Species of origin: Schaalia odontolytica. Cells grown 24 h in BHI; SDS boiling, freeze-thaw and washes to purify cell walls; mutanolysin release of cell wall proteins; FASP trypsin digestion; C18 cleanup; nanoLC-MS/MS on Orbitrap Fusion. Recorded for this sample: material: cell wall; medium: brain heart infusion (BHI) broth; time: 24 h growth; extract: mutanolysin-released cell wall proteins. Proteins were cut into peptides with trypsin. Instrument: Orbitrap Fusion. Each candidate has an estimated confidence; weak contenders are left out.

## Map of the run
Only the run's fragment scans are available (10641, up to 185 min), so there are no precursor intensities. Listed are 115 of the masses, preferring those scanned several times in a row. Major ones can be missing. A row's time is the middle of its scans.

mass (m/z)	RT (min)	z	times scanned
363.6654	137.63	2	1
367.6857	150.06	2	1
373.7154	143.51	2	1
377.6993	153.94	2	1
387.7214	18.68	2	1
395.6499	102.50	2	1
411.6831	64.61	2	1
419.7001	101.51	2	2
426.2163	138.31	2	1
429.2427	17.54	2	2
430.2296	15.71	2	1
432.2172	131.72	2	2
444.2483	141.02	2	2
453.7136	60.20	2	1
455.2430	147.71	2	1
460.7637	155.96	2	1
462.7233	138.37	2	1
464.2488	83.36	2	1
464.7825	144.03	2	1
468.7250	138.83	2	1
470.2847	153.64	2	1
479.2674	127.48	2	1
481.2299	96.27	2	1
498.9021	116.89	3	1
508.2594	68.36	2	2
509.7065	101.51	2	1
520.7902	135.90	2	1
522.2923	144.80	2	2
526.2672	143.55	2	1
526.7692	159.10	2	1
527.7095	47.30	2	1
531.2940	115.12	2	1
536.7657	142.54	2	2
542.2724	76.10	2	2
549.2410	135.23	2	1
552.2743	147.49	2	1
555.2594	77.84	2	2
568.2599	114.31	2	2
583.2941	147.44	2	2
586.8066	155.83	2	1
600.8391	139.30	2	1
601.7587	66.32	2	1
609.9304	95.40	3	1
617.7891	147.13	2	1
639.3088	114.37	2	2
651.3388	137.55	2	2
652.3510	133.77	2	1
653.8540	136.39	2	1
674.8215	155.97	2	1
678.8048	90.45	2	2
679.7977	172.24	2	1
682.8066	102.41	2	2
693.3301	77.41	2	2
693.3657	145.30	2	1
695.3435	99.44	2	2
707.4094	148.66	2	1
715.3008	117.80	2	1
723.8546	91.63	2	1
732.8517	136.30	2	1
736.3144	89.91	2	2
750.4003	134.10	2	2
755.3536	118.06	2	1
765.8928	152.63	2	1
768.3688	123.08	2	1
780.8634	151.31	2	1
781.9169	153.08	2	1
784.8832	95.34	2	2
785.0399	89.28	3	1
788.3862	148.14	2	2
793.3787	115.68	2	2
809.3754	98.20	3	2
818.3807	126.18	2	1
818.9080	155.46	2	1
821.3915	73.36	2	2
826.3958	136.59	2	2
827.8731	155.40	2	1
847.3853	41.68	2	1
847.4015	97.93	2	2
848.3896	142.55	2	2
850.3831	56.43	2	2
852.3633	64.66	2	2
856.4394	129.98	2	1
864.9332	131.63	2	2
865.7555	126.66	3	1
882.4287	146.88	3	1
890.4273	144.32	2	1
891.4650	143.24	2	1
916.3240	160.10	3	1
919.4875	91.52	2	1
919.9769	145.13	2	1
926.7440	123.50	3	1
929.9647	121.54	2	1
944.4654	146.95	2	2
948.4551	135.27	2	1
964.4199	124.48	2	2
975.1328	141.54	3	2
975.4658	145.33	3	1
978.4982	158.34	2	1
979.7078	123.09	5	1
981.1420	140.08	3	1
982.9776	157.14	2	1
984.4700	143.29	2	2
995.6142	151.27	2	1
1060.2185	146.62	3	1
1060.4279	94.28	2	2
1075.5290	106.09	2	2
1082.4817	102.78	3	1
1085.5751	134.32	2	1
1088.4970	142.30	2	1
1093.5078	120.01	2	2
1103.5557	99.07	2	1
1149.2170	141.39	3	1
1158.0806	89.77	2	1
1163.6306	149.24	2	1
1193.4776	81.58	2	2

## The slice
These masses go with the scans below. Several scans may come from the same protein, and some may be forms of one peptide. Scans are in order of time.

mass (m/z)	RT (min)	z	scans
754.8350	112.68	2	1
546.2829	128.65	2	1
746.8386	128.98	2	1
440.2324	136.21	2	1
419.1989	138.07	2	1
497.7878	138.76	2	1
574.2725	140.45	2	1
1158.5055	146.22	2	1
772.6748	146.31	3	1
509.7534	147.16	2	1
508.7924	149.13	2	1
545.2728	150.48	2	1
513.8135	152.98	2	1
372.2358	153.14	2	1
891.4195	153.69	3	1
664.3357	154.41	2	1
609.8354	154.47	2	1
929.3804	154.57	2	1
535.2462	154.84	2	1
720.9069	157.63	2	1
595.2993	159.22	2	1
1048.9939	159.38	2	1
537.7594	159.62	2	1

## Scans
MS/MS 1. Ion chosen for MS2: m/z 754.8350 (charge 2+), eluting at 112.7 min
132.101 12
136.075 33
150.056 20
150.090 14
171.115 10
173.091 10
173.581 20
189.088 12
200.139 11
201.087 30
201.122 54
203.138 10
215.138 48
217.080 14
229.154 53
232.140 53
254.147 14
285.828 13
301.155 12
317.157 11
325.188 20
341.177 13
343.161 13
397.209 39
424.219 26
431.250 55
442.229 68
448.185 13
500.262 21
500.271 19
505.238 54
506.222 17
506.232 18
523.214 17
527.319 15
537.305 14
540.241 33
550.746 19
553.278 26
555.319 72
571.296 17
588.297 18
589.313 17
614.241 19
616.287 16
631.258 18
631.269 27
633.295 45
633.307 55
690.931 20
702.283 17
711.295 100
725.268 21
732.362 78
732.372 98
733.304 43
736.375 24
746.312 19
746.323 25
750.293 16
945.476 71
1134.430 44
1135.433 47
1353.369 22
Peak labels: 232.14: y2; 505.24: y5; 633.30: y6; 732.36: y7; 945.48: y9; 201.09: b2; 614.24: b6-64; 173.09: a2; 746.32: p-17^2
Likeliest peptide: AETDM[Oxidation]NVVQTGDGR
Assignment confidence: 90%
Also possible: n/a

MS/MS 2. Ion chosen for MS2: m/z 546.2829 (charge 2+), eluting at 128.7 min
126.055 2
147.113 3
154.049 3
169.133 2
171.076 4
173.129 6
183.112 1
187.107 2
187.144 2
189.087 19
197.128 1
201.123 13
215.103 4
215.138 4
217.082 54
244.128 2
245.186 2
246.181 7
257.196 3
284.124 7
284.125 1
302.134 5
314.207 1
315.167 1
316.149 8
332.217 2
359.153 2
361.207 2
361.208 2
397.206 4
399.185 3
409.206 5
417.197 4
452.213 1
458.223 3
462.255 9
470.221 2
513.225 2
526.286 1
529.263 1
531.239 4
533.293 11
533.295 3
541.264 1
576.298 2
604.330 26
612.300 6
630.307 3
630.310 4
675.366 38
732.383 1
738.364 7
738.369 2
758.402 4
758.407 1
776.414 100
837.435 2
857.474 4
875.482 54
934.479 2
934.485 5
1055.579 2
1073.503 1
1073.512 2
Peak labels: 147.11: y1; 246.18: y2; 361.21: y3; 462.26: y4; 533.29: y5; 604.33: y6; 675.37: y7; 776.41: y8; 875.48: y9; 217.08: b2; 316.15: b3; 417.20: b4; 630.31: b7; 758.40: y8-18; 857.47: y9-18; 399.19: b4-18; 470.22: b5-18; 541.26: b6-18; 612.30: b7-18; 189.09: a2; 173.13: VT-28 internal; 183.11: VT-18 internal; 187.11: DV-28 internal; 201.12: VT internal; 215.10: DV internal; 244.13: TAA internal; 315.17: TAAA internal; 359.15: AATD internal
Likeliest peptide: SEVTAAATDVK
Assignment confidence: 99%
Also possible: n/a

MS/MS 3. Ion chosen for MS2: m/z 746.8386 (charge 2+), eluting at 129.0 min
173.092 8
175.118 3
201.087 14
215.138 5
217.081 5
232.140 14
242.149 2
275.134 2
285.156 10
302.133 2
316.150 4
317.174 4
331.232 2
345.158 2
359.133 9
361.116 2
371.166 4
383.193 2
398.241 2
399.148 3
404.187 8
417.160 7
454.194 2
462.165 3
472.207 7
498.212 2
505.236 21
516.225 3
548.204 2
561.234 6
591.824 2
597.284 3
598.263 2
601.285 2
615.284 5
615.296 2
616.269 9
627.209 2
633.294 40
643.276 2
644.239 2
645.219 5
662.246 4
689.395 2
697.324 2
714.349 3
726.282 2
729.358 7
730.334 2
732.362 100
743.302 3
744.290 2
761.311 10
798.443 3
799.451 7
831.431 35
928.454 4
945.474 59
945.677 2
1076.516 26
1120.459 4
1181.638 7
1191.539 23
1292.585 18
Against scan 1, this peptide measures about 15.99 Da lighter. Shared peaks include that scan's b2, y2, y5, y6, y7 and y9.
Peak labels: 175.12: y1; 232.14: y2; 404.19: y4; 505.24: y5; 633.29: y6; 732.36: y7; 831.43: y8; 945.47: y9; 1076.52: y10; 1191.54: y11; 1292.59: y12; 201.09: b2; 302.13: b3; 417.16: b4; 548.20: b5; 662.25: b6; 761.31: b7; 615.28: y6-18; 616.27: y6-17; 714.35: y7-18; 928.45: y9-17; 399.15: b4-18; 644.24: b6-18; 645.22: b6-17; 743.30: b7-18; 744.29: b7-17; 173.09: a2; 217.08: TD internal; 345.16: MNV internal; 361.12: DMN internal; 462.17: TDMN internal
Likeliest peptide: AETDMNVVQTGDGR
Assignment confidence: 99%
Also possible: n/a

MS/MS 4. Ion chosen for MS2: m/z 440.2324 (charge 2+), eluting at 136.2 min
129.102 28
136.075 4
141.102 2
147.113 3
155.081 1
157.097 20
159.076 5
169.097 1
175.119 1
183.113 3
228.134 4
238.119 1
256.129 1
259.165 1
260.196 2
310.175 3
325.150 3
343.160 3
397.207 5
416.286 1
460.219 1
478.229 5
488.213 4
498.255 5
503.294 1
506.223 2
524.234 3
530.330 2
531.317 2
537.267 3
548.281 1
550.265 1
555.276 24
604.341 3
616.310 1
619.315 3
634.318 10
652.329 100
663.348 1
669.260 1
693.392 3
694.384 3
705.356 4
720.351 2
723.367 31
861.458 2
Peak labels: 147.11: y1; 310.18: y2; 397.21: y3; 498.26: y4; 555.28: y5; 652.33: y6; 723.37: y7; 157.10: b2; 228.13: b3; 537.27: y5-18; 634.32: y6-18; 705.36: y7-18; 129.10: a2; 141.10: AP-28 internal; 155.08: PG internal; 159.08: GT internal; 169.10: AP internal; 238.12: PGT-18 internal; 256.13: PGT internal; 343.16: PGTS internal; 506.22: PGTSY internal; 136.08: immonium Y
Likeliest peptide: GVAPGTSYK
Assignment confidence: 99%
Also possible: n/a

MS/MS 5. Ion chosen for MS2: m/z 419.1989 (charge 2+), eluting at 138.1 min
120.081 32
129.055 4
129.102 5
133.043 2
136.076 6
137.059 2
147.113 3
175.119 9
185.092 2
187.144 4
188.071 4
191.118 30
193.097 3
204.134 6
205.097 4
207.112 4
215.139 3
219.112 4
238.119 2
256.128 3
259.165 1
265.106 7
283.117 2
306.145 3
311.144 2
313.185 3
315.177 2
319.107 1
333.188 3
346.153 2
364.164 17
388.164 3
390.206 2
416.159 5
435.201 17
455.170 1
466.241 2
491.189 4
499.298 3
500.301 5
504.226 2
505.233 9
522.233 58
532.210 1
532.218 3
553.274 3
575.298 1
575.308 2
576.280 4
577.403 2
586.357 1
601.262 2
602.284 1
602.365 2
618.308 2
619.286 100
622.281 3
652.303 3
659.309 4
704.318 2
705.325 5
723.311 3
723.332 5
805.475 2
Peak labels: 147.11: y1; 204.13: y2; 364.16: y3; 435.20: y4; 522.23: y5; 619.29: y6; 219.11: b2; 129.10: y1-18; 346.15: y3-18; 504.23: y5-18; 191.12: a2; 185.09: PS internal; 238.12: PSA-18 internal; 256.13: PSA internal; 319.11: SAC[Carbamidomethyl] internal; 416.16: PSAC[Carbamidomethyl] internal; 120.08: immonium F; 133.04: immonium C(cam)
Likeliest peptide: AFPSAC[Carbamidomethyl]GK
Assignment confidence: 99%
Also possible: n/a

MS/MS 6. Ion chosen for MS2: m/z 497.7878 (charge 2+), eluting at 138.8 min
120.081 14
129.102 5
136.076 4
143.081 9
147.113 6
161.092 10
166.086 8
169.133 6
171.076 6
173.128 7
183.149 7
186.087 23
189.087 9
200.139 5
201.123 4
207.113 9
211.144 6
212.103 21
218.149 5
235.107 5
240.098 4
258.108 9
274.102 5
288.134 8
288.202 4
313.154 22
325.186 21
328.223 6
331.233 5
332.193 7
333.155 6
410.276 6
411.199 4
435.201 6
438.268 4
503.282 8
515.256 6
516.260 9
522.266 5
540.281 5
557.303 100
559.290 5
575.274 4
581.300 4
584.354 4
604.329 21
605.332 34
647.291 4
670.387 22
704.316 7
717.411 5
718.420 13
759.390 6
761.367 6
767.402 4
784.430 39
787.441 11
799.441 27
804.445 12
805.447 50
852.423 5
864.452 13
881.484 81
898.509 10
Peak labels: 147.11: y1; 332.19: y3; 557.30: y5; 670.39: y6; 784.43: y7; 881.48: y8; 211.14: b2; 325.19: b3; 438.27: b4; 129.10: y1-18; 540.28: y5-17; 767.40: y7-17; 864.45: y8-17; 183.15: a2; 410.28: a4; 411.20: PQGQ internal
Likeliest peptide: LPNIPQGQK
Assignment confidence: 99%
Also possible: n/a

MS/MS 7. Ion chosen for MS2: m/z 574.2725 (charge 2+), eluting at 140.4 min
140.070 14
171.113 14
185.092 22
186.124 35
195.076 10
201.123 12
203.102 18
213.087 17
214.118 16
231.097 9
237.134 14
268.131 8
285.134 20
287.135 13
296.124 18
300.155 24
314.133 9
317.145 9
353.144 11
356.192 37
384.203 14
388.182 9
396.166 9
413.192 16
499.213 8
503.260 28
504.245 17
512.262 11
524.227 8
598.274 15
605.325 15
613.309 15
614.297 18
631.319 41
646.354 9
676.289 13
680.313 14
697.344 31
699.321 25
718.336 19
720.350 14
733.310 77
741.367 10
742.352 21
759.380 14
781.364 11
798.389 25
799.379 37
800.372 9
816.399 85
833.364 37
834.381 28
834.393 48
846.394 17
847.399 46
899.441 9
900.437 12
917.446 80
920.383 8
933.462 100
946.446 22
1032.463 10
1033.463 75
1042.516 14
Peak labels: 356.19: y3; 503.26: y4; 631.32: y5; 759.38: y6; 816.40: y7; 917.45: y8; 231.10: b2; 201.12: y2-18; 613.31: y5-18; 614.30: y5-17; 741.37: y6-18; 742.35: y6-17; 798.39: y7-18; 799.38: y7-17; 899.44: y8-18; 213.09: b2-18; 314.13: b3-18; 499.21: b5-18; 203.10: a2; 287.14: TGQ internal; 384.20: FHV internal; 388.18: TTGQ internal; 413.19: QFH internal; 512.26: QFHV internal
Likeliest peptide: ETTGQQFHVT
Assignment confidence: 99%
Also possible: n/a

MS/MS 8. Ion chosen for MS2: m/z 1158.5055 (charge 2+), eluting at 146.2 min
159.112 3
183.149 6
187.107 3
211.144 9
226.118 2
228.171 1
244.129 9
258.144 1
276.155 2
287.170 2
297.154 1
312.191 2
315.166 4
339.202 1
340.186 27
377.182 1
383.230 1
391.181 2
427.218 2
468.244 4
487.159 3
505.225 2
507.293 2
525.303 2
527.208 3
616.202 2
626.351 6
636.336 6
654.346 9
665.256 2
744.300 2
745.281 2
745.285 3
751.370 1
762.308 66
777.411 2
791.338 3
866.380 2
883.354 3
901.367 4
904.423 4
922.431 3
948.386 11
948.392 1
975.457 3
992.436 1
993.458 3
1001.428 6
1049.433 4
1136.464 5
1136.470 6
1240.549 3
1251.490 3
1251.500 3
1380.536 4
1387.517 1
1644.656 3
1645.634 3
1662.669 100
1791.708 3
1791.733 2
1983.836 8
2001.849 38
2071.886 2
Peak labels: 276.16: y2; 391.18: y3; 505.23: y4; 665.26: y5; 762.31: y6; 948.39: y7; 1049.43: y8; 1136.47: y9; 1251.49: y10; 1380.54: y11; 1662.67: y14; 1791.71: y15; 2001.85: y17; 1001.43: y17^2; 187.11: b2; 244.13: b3; 315.17: b4; 525.30: b6; 654.35: b7; 258.14: y2-18; 744.30: y6-18; 745.28: y6-17; 1644.66: y14-18; 1645.63: y14-17; 1983.84: y17-18; 226.12: b3-18; 297.15: b4-18; 507.29: b6-18; 636.34: b7-18; 159.11: a2; 287.17: a4; 626.35: a7; 183.15: PL-28 internal; 211.14: PL internal; 339.20: GAPL internal; 340.19: PLE internal; 487.16: PC[Carbamidomethyl]ND internal; 527.21: PGQED internal; 616.20: PC[Carbamidomethyl]NDE internal
Likeliest peptide: SVGAPLEPGQEDSTWPC[Carbamidomethyl]NDEK
Assignment confidence: 99%
Also possible: n/a

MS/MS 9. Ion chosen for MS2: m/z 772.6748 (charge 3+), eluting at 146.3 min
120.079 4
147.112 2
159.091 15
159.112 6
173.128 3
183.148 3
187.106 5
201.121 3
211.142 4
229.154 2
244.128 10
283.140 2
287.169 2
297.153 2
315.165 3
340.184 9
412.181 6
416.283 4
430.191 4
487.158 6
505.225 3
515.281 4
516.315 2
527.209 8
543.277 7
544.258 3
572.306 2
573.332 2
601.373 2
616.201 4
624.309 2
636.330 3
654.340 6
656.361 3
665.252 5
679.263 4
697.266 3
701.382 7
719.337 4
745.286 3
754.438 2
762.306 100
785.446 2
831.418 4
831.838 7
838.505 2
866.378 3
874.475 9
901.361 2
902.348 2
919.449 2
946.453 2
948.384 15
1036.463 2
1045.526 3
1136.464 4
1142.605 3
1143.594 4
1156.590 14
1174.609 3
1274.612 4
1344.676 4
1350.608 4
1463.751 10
Same neutral mass as scan 8, at another charge and at about the same time. Shared peaks include scan 8's b3, b4, b7, y4, y5, y6, y7 and y9.
Peak labels: 147.11: y1; 505.23: y4; 665.25: y5; 762.31: y6; 948.38: y7; 1136.46: y9; 831.84: y14^2; 187.11: b2; 244.13: b3; 315.17: b4; 654.34: b7; 745.29: y6-17; 297.15: b4-18; 636.33: b7-18; 919.45: b10-17; 1350.61: b14-18; 159.11: a2; 287.17: a4; 183.15: PL-28 internal; 211.14: PL internal; 283.14: PGQ internal; 340.18: PLE internal; 412.18: EPGQ internal; 487.16: PC[Carbamidomethyl]ND internal; 527.21: PGQED internal; 616.20: PC[Carbamidomethyl]NDE internal; 159.09: immonium W
Likeliest peptide: SVGAPLEPGQEDSTWPC[Carbamidomethyl]NDEK
Assignment confidence: 99%
Also possible: n/a

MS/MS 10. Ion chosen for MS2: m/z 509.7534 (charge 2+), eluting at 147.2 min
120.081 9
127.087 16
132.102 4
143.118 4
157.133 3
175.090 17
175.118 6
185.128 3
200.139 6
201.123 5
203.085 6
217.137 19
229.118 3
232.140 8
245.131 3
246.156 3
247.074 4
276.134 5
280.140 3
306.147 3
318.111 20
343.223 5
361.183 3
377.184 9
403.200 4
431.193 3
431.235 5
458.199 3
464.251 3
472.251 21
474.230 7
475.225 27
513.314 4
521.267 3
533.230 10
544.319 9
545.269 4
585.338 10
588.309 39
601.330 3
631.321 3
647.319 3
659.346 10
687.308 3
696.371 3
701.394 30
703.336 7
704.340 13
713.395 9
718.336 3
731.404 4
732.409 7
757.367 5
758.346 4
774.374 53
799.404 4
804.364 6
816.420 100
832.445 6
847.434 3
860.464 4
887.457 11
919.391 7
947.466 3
Peak labels: 175.12: y1; 232.14: y2; 361.18: y3; 475.23: y4; 588.31: y5; 701.39: y6; 816.42: y7; 947.47: y8; 474.23: y8^2; 203.09: b2; 318.11: b3; 431.19: b4; 458.20: y4-17; 175.09: a2; 403.20: a4; 201.12: DL-28 internal; 229.12: DL internal; 247.07: MD internal
Likeliest peptide: AMDLINEGR
Assignment confidence: 99%
Also possible: n/a

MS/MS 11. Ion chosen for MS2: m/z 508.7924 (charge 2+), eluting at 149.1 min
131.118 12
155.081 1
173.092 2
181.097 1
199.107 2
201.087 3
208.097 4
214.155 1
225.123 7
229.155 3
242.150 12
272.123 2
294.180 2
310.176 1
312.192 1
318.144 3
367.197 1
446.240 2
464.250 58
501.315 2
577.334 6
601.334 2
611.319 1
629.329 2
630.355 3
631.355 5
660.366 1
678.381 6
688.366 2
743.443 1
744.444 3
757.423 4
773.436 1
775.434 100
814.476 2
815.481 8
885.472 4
Peak labels: 310.18: y2; 367.20: y3; 464.25: y4; 577.33: y5; 678.38: y6; 775.43: y7; 242.15: b2; 446.24: y4-18; 660.37: y6-18; 757.42: y7-18; 225.12: b2-17; 214.16: a2; 155.08: PG internal; 181.10: PT-18 internal; 199.11: PT internal; 294.18: PTI-18 internal; 312.19: PTI internal; 318.14: PGY internal; 629.33: PTIPGY internal
Likeliest peptide: LQPTIPGYK
Assignment confidence: 99%
Also possible: n/a

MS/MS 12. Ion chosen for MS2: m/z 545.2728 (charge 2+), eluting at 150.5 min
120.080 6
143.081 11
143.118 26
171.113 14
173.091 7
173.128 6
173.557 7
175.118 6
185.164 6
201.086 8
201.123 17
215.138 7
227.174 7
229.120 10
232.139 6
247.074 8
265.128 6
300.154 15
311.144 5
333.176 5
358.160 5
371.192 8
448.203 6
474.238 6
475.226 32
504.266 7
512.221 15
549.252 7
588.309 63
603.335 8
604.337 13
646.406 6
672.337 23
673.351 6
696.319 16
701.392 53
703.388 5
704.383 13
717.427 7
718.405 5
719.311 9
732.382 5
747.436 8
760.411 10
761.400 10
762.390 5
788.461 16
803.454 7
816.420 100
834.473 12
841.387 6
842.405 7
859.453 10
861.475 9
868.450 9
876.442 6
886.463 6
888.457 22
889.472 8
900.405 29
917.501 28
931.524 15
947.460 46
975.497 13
Against scan 10, the neutral mass is about 71.04 Da heavier. Shared peaks include scan 10's y1, y2, y4, y5, y6, y7, y8 and y8^2.
Peak labels: 175.12: y1; 232.14: y2; 475.23: y4; 588.31: y5; 701.39: y6; 816.42: y7; 947.46: y8; 474.24: y8^2; 143.08: b2
Likeliest peptide: AAMDLINEGR
Assignment confidence: 99%
Also possible: n/a

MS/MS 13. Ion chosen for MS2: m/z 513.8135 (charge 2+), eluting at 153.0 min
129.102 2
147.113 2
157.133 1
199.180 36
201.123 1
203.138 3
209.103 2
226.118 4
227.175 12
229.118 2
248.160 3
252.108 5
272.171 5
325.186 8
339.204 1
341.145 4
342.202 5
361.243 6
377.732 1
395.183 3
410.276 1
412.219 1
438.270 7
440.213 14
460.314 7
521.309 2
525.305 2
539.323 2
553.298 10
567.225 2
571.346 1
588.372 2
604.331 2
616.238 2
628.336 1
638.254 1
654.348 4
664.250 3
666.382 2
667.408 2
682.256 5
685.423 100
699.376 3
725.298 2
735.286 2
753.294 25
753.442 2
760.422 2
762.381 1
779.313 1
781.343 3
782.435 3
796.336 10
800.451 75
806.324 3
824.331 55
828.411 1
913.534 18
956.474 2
Peak labels: 147.11: y1; 248.16: y2; 361.24: y3; 460.31: y4; 588.37: y5; 685.42: y6; 800.45: y7; 913.53: y8; 227.18: b2; 342.20: b3; 666.38: b6; 129.10: y1-18; 571.35: y5-17; 667.41: y6-18; 782.44: y7-18; 199.18: a2; 201.12: LD-28 internal; 226.12: PQ internal; 229.12: LD internal; 325.19: PQV internal; 341.15: DPQ internal; 438.27: PQVI internal; 440.21: DPQV internal
Likeliest peptide: LLDPQVITK
Assignment confidence: 99%
Also possible: n/a

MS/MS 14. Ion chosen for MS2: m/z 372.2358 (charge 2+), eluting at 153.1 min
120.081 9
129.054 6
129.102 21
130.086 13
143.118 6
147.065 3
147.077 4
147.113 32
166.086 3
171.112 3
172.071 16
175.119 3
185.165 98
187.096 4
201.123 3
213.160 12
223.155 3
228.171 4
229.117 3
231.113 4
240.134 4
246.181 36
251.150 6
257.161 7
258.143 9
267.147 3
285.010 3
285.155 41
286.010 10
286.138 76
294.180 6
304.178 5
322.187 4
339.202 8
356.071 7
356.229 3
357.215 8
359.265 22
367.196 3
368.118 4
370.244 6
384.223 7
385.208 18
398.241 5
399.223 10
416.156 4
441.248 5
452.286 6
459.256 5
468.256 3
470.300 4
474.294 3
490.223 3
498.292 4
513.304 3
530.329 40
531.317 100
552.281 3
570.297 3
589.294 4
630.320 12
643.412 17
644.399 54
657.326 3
Peak labels: 147.11: y1; 246.18: y2; 359.27: y3; 644.40: y6; 171.11: b2; 286.14: b3; 385.21: b4; 498.29: b5; 129.10: y1-18; 130.09: y1-17; 228.17: y2-18; 367.20: b4-18; 143.12: a2; 258.14: a3; 357.22: a4; 470.30: a5; 399.22: ADVL internal
Likeliest peptide: VADVLVK
Assignment confidence: 99%
Also possible: n/a

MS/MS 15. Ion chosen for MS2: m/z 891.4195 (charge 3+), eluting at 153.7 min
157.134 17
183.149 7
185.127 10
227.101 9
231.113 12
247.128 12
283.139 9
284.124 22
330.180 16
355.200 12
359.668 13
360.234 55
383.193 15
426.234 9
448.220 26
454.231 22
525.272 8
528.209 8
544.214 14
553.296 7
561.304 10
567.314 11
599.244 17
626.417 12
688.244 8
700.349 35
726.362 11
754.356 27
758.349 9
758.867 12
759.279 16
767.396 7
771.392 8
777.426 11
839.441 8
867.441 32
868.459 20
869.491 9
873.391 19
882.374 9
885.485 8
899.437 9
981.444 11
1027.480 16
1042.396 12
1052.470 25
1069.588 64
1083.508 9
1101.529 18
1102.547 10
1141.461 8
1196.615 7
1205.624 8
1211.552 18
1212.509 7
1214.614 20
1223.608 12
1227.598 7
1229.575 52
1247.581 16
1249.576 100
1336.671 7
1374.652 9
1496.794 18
Peak labels: 247.13: y2; 700.35: y7; 771.39: y8; 1101.53: b10; 1214.61: b11; 1374.65: b12; 231.11: b2-18; 330.18: b3-18; 873.39: b8-18; 1083.51: b10-18; 1196.62: b11-18
Likeliest peptide: FTVPASQC[Carbamidomethyl]PIIC[Carbamidomethyl]PDWEAPEGVAID
Assignment confidence: 90%
Also possible: n/a

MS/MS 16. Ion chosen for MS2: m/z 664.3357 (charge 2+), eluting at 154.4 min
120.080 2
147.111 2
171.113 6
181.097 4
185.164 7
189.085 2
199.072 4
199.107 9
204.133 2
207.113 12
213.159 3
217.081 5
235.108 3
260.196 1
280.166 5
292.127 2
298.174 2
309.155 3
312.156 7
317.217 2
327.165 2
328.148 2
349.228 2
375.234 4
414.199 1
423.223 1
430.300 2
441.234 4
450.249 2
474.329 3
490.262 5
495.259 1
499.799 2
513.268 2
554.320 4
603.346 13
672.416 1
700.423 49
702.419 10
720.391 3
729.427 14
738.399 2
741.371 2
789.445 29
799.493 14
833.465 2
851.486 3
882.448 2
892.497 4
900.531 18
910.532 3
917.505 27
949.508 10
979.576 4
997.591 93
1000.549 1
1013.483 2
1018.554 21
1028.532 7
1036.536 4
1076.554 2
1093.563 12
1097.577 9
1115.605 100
Peak labels: 147.11: y1; 204.13: y2; 317.22: y3; 430.30: y4; 672.42: y7; 729.43: y8; 892.50: y9; 949.51: y10; 1036.54: y11; 1093.56: y12; 235.11: b2; 292.13: b3; 1076.55: y12-17; 207.11: a2; 120.08: immonium F
Likeliest peptide: SFGSGYGGNALLGK
Assignment confidence: 90%
Also possible: n/a

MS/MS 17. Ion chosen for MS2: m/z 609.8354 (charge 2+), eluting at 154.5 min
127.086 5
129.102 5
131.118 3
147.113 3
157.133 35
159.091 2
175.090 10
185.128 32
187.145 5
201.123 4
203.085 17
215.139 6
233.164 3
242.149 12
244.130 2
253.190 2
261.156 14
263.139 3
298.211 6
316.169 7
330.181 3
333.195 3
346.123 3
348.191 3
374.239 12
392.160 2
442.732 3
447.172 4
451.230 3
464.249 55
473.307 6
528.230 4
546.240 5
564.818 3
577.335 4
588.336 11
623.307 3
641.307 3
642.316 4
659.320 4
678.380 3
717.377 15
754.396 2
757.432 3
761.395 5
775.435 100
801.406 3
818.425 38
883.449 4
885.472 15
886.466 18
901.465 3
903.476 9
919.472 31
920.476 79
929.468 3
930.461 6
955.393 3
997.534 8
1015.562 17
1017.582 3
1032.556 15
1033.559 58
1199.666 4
Compared with scan 11, the neutral mass is about 202.09 Da heavier. The peaks in common include scan 11's y4, y5, y6 and y7.
Peak labels: 147.11: y1; 464.25: y4; 577.34: y5; 678.38: y6; 775.44: y7; 203.09: b2; 316.17: b3; 129.10: y1-18; 886.47: y8-17; 175.09: a2
Likeliest peptide: AMLQPTIPGYK
Assignment confidence: 90%
Also possible: n/a

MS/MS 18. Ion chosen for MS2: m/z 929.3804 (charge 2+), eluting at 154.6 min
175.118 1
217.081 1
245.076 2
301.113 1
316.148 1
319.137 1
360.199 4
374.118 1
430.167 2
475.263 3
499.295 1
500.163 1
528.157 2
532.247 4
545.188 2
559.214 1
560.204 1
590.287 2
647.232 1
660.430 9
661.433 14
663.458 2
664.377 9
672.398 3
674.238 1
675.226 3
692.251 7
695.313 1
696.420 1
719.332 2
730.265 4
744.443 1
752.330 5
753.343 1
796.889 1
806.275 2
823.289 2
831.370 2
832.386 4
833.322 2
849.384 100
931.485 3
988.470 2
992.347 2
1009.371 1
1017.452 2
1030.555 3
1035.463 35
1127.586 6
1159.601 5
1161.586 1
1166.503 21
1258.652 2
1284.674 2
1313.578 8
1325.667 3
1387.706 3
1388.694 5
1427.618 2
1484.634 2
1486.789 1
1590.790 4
Peak labels: 175.12: y1; 360.20: y3; 532.25: y5; 695.31: y6; 752.33: y7; 849.38: y8; 1035.46: y9; 1166.50: y10; 1313.58: y11; 1427.62: y12; 1484.63: y13; 245.08: b2; 374.12: b3; 545.19: b5; 692.25: b6; 823.29: b7; 1009.37: b8; 831.37: y8-18; 1017.45: y9-18; 528.16: b5-17; 674.24: b6-18; 675.23: b6-17; 992.35: b8-17; 217.08: a2; 301.11: EGN internal
Likeliest peptide: DEEGNFMWPGYGDNAR
Assignment confidence: 99%
Also possible: n/a

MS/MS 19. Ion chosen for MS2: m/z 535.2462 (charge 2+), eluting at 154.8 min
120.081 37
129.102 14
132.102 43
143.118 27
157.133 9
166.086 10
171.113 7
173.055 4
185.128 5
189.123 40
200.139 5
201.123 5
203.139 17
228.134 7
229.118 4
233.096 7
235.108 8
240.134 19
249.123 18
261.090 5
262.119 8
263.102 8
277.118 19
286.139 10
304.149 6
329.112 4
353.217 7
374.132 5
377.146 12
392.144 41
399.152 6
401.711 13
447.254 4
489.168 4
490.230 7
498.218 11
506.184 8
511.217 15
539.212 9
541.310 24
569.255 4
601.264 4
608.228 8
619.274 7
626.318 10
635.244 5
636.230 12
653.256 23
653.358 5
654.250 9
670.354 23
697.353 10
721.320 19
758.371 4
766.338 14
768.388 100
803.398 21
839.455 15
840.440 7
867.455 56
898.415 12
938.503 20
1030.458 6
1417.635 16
Peak labels: 132.10: y1; 189.12: y2; 304.15: y3; 277.12: b2; 392.14: b3; 539.21: b4; 653.26: b5; 766.34: b6; 171.11: y2-18; 286.14: y3-18; 374.13: b3-18; 635.24: b5-18; 636.23: b5-17; 249.12: a2; 511.22: a4; 377.15: DFN internal; 490.23: DFNL internal; 506.18: EDFN internal; 120.08: immonium F
Likeliest peptide: FEDFNLDGL
Assignment confidence: 99%
Also possible: n/a

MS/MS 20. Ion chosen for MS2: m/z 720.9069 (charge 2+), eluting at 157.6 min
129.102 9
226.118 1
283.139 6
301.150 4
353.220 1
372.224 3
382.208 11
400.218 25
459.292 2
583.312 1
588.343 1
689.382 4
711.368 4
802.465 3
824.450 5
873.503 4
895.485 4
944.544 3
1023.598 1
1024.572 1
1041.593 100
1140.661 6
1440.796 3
Peak labels: 459.29: y4; 689.38: y6; 802.47: y7; 873.50: y8; 944.54: y9; 1041.59: y10; 1140.66: y11; 301.15: b3; 400.22: b4; 129.10: y1-18; 1024.57: y10-17; 283.14: b3-18; 382.21: b4-18; 372.22: a4; 1440.80: p; 353.22: PAAI internal; 583.31: PAAITE internal
Likeliest peptide: GDKVPAAITEQLAK
Assignment confidence: 99%
Also possible: n/a

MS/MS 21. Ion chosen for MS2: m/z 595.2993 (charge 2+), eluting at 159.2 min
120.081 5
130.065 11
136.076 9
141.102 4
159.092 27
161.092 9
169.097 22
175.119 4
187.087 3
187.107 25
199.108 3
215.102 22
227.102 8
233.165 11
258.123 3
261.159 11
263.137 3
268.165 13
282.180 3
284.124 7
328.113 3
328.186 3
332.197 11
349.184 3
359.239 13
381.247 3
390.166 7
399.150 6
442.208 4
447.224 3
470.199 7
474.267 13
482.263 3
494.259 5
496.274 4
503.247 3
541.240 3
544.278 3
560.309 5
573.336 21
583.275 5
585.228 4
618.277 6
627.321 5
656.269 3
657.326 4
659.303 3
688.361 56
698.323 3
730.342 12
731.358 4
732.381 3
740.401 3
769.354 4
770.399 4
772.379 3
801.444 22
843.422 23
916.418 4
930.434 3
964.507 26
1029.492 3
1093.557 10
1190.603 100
Peak labels: 161.09: y2; 261.16: b2; 332.20: b3; 560.31: b5; 772.38: b7; 843.42: b8; 233.17: a2; 120.08: immonium F; 159.09: immonium W
Likeliest peptide: LFAIDPDAWAA
Assignment confidence: 85%
Also possible: n/a

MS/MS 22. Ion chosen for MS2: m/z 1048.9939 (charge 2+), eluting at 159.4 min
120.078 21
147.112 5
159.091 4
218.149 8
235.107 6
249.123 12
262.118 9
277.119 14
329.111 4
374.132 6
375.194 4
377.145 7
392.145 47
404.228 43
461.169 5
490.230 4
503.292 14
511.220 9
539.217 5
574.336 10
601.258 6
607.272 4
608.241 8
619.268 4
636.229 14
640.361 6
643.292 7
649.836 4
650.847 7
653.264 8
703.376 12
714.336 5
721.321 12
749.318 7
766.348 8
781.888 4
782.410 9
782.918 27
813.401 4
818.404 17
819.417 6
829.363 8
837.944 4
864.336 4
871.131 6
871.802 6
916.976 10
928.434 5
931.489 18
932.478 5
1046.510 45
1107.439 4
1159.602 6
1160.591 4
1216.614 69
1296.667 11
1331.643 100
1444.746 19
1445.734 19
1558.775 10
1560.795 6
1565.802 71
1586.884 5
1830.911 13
Against scan 19, this peptide measures about 1027.50 Da heavier. Recurring here: that scan's b2, b3, b4, b5 and b6. Moved by the same mass: scan 19's y1 to 1159.60 (y10 here), y2 to 1216.61 (y11 here), y3 to 1331.64 (y12 here).
Peak labels: 147.11: y1; 218.15: y2; 404.23: y3; 503.29: y4; 574.34: y5; 703.38: y6; 818.40: y7; 931.49: y8; 1046.51: y9; 1159.60: y10; 1216.61: y11; 1331.64: y12; 1444.75: y13; 1558.78: y14; 277.12: b2; 392.15: b3; 539.22: b4; 653.26: b5; 766.35: b6; 374.13: b3-18; 636.23: b5-17; 749.32: b6-17; 864.34: b7-17; 249.12: a2; 511.22: a4; 262.12: FN internal; 377.15: DFN internal; 490.23: DFNL internal; 120.08: immonium F; 159.09: immonium W
Likeliest peptide: FEDFNLDGLDIDEAVWAK
Assignment confidence: 99%
Also possible: n/a

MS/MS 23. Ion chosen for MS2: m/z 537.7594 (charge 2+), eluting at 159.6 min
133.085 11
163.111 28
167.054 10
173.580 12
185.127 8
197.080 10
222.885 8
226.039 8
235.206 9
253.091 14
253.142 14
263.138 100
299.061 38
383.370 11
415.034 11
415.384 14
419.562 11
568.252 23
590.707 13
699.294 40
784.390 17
Peak labels: 263.14: y2; 253.09: b2; 568.25: b5; 699.29: b6
Likeliest peptide: HDPFAMLPF
Assignment confidence: 99%
Also possible: n/a

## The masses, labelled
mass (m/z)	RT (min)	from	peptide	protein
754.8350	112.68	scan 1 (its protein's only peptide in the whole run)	AETDM[Oxidation]NVVQTGDGR	rph (rests on one peptide)
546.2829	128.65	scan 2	SEVTAAATDVK	pckG
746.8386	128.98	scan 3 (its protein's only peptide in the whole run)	AETDMNVVQTGDGR	rph (rests on one peptide)
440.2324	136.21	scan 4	GVAPGTSYK	pckG
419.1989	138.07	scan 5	AFPSAC[Carbamidomethyl]GK	pckG
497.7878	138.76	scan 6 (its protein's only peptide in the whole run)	LPNIPQGQK	Lipoprotein (A0A0V8RZR5) (rests on one peptide)
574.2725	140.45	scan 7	ETTGQQFHVT	pckG
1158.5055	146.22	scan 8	SVGAPLEPGQEDSTWPC[Carbamidomethyl]NDEK	pckG
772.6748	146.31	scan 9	SVGAPLEPGQEDSTWPC[Carbamidomethyl]NDEK	pckG
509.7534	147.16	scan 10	AMDLINEGR	pckG
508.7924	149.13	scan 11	LQPTIPGYK	pckG
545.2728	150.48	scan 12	AAMDLINEGR	pckG
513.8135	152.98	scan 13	LLDPQVITK	UPF0182 protein FOC40_04355 (A0A857ACI0)
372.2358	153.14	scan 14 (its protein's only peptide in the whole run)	VADVLVK	Carbohydrate kinase (A0A2I1HY64) (rests on one peptide)
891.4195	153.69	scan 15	FTVPASQC[Carbamidomethyl]PIIC[Carbamidomethyl]PDWEAPEGVAID	pckG
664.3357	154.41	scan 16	SFGSGYGGNALLGK	pckG
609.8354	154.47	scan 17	AMLQPTIPGYK	pckG
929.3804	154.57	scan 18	DEEGNFMWPGYGDNAR	pckG
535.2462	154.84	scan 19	FEDFNLDGL	pckG
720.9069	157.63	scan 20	GDKVPAAITEQLAK	pckG
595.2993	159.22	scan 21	LFAIDPDAWAA	pckG
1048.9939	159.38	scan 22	FEDFNLDGLDIDEAVWAK	pckG
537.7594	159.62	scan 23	HDPFAMLPF	pckG

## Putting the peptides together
- Scans 2, 4, 5, 7, 8, 9, 10, 11, 12, 15, 16, 17, 18, 19, 20, 21, 22 and 23: 17 peptides of Phosphoenolpyruvate carboxykinase [GTP] (pckG, A0A0V8RYG4). These scans cover residues 166-175, 183-203, 216-229, 259-268, 270-277, 281-291, 321-329, 391-414, 447-457, 463-471, 506-521, 547-575 and 588-601 of its 612 residues.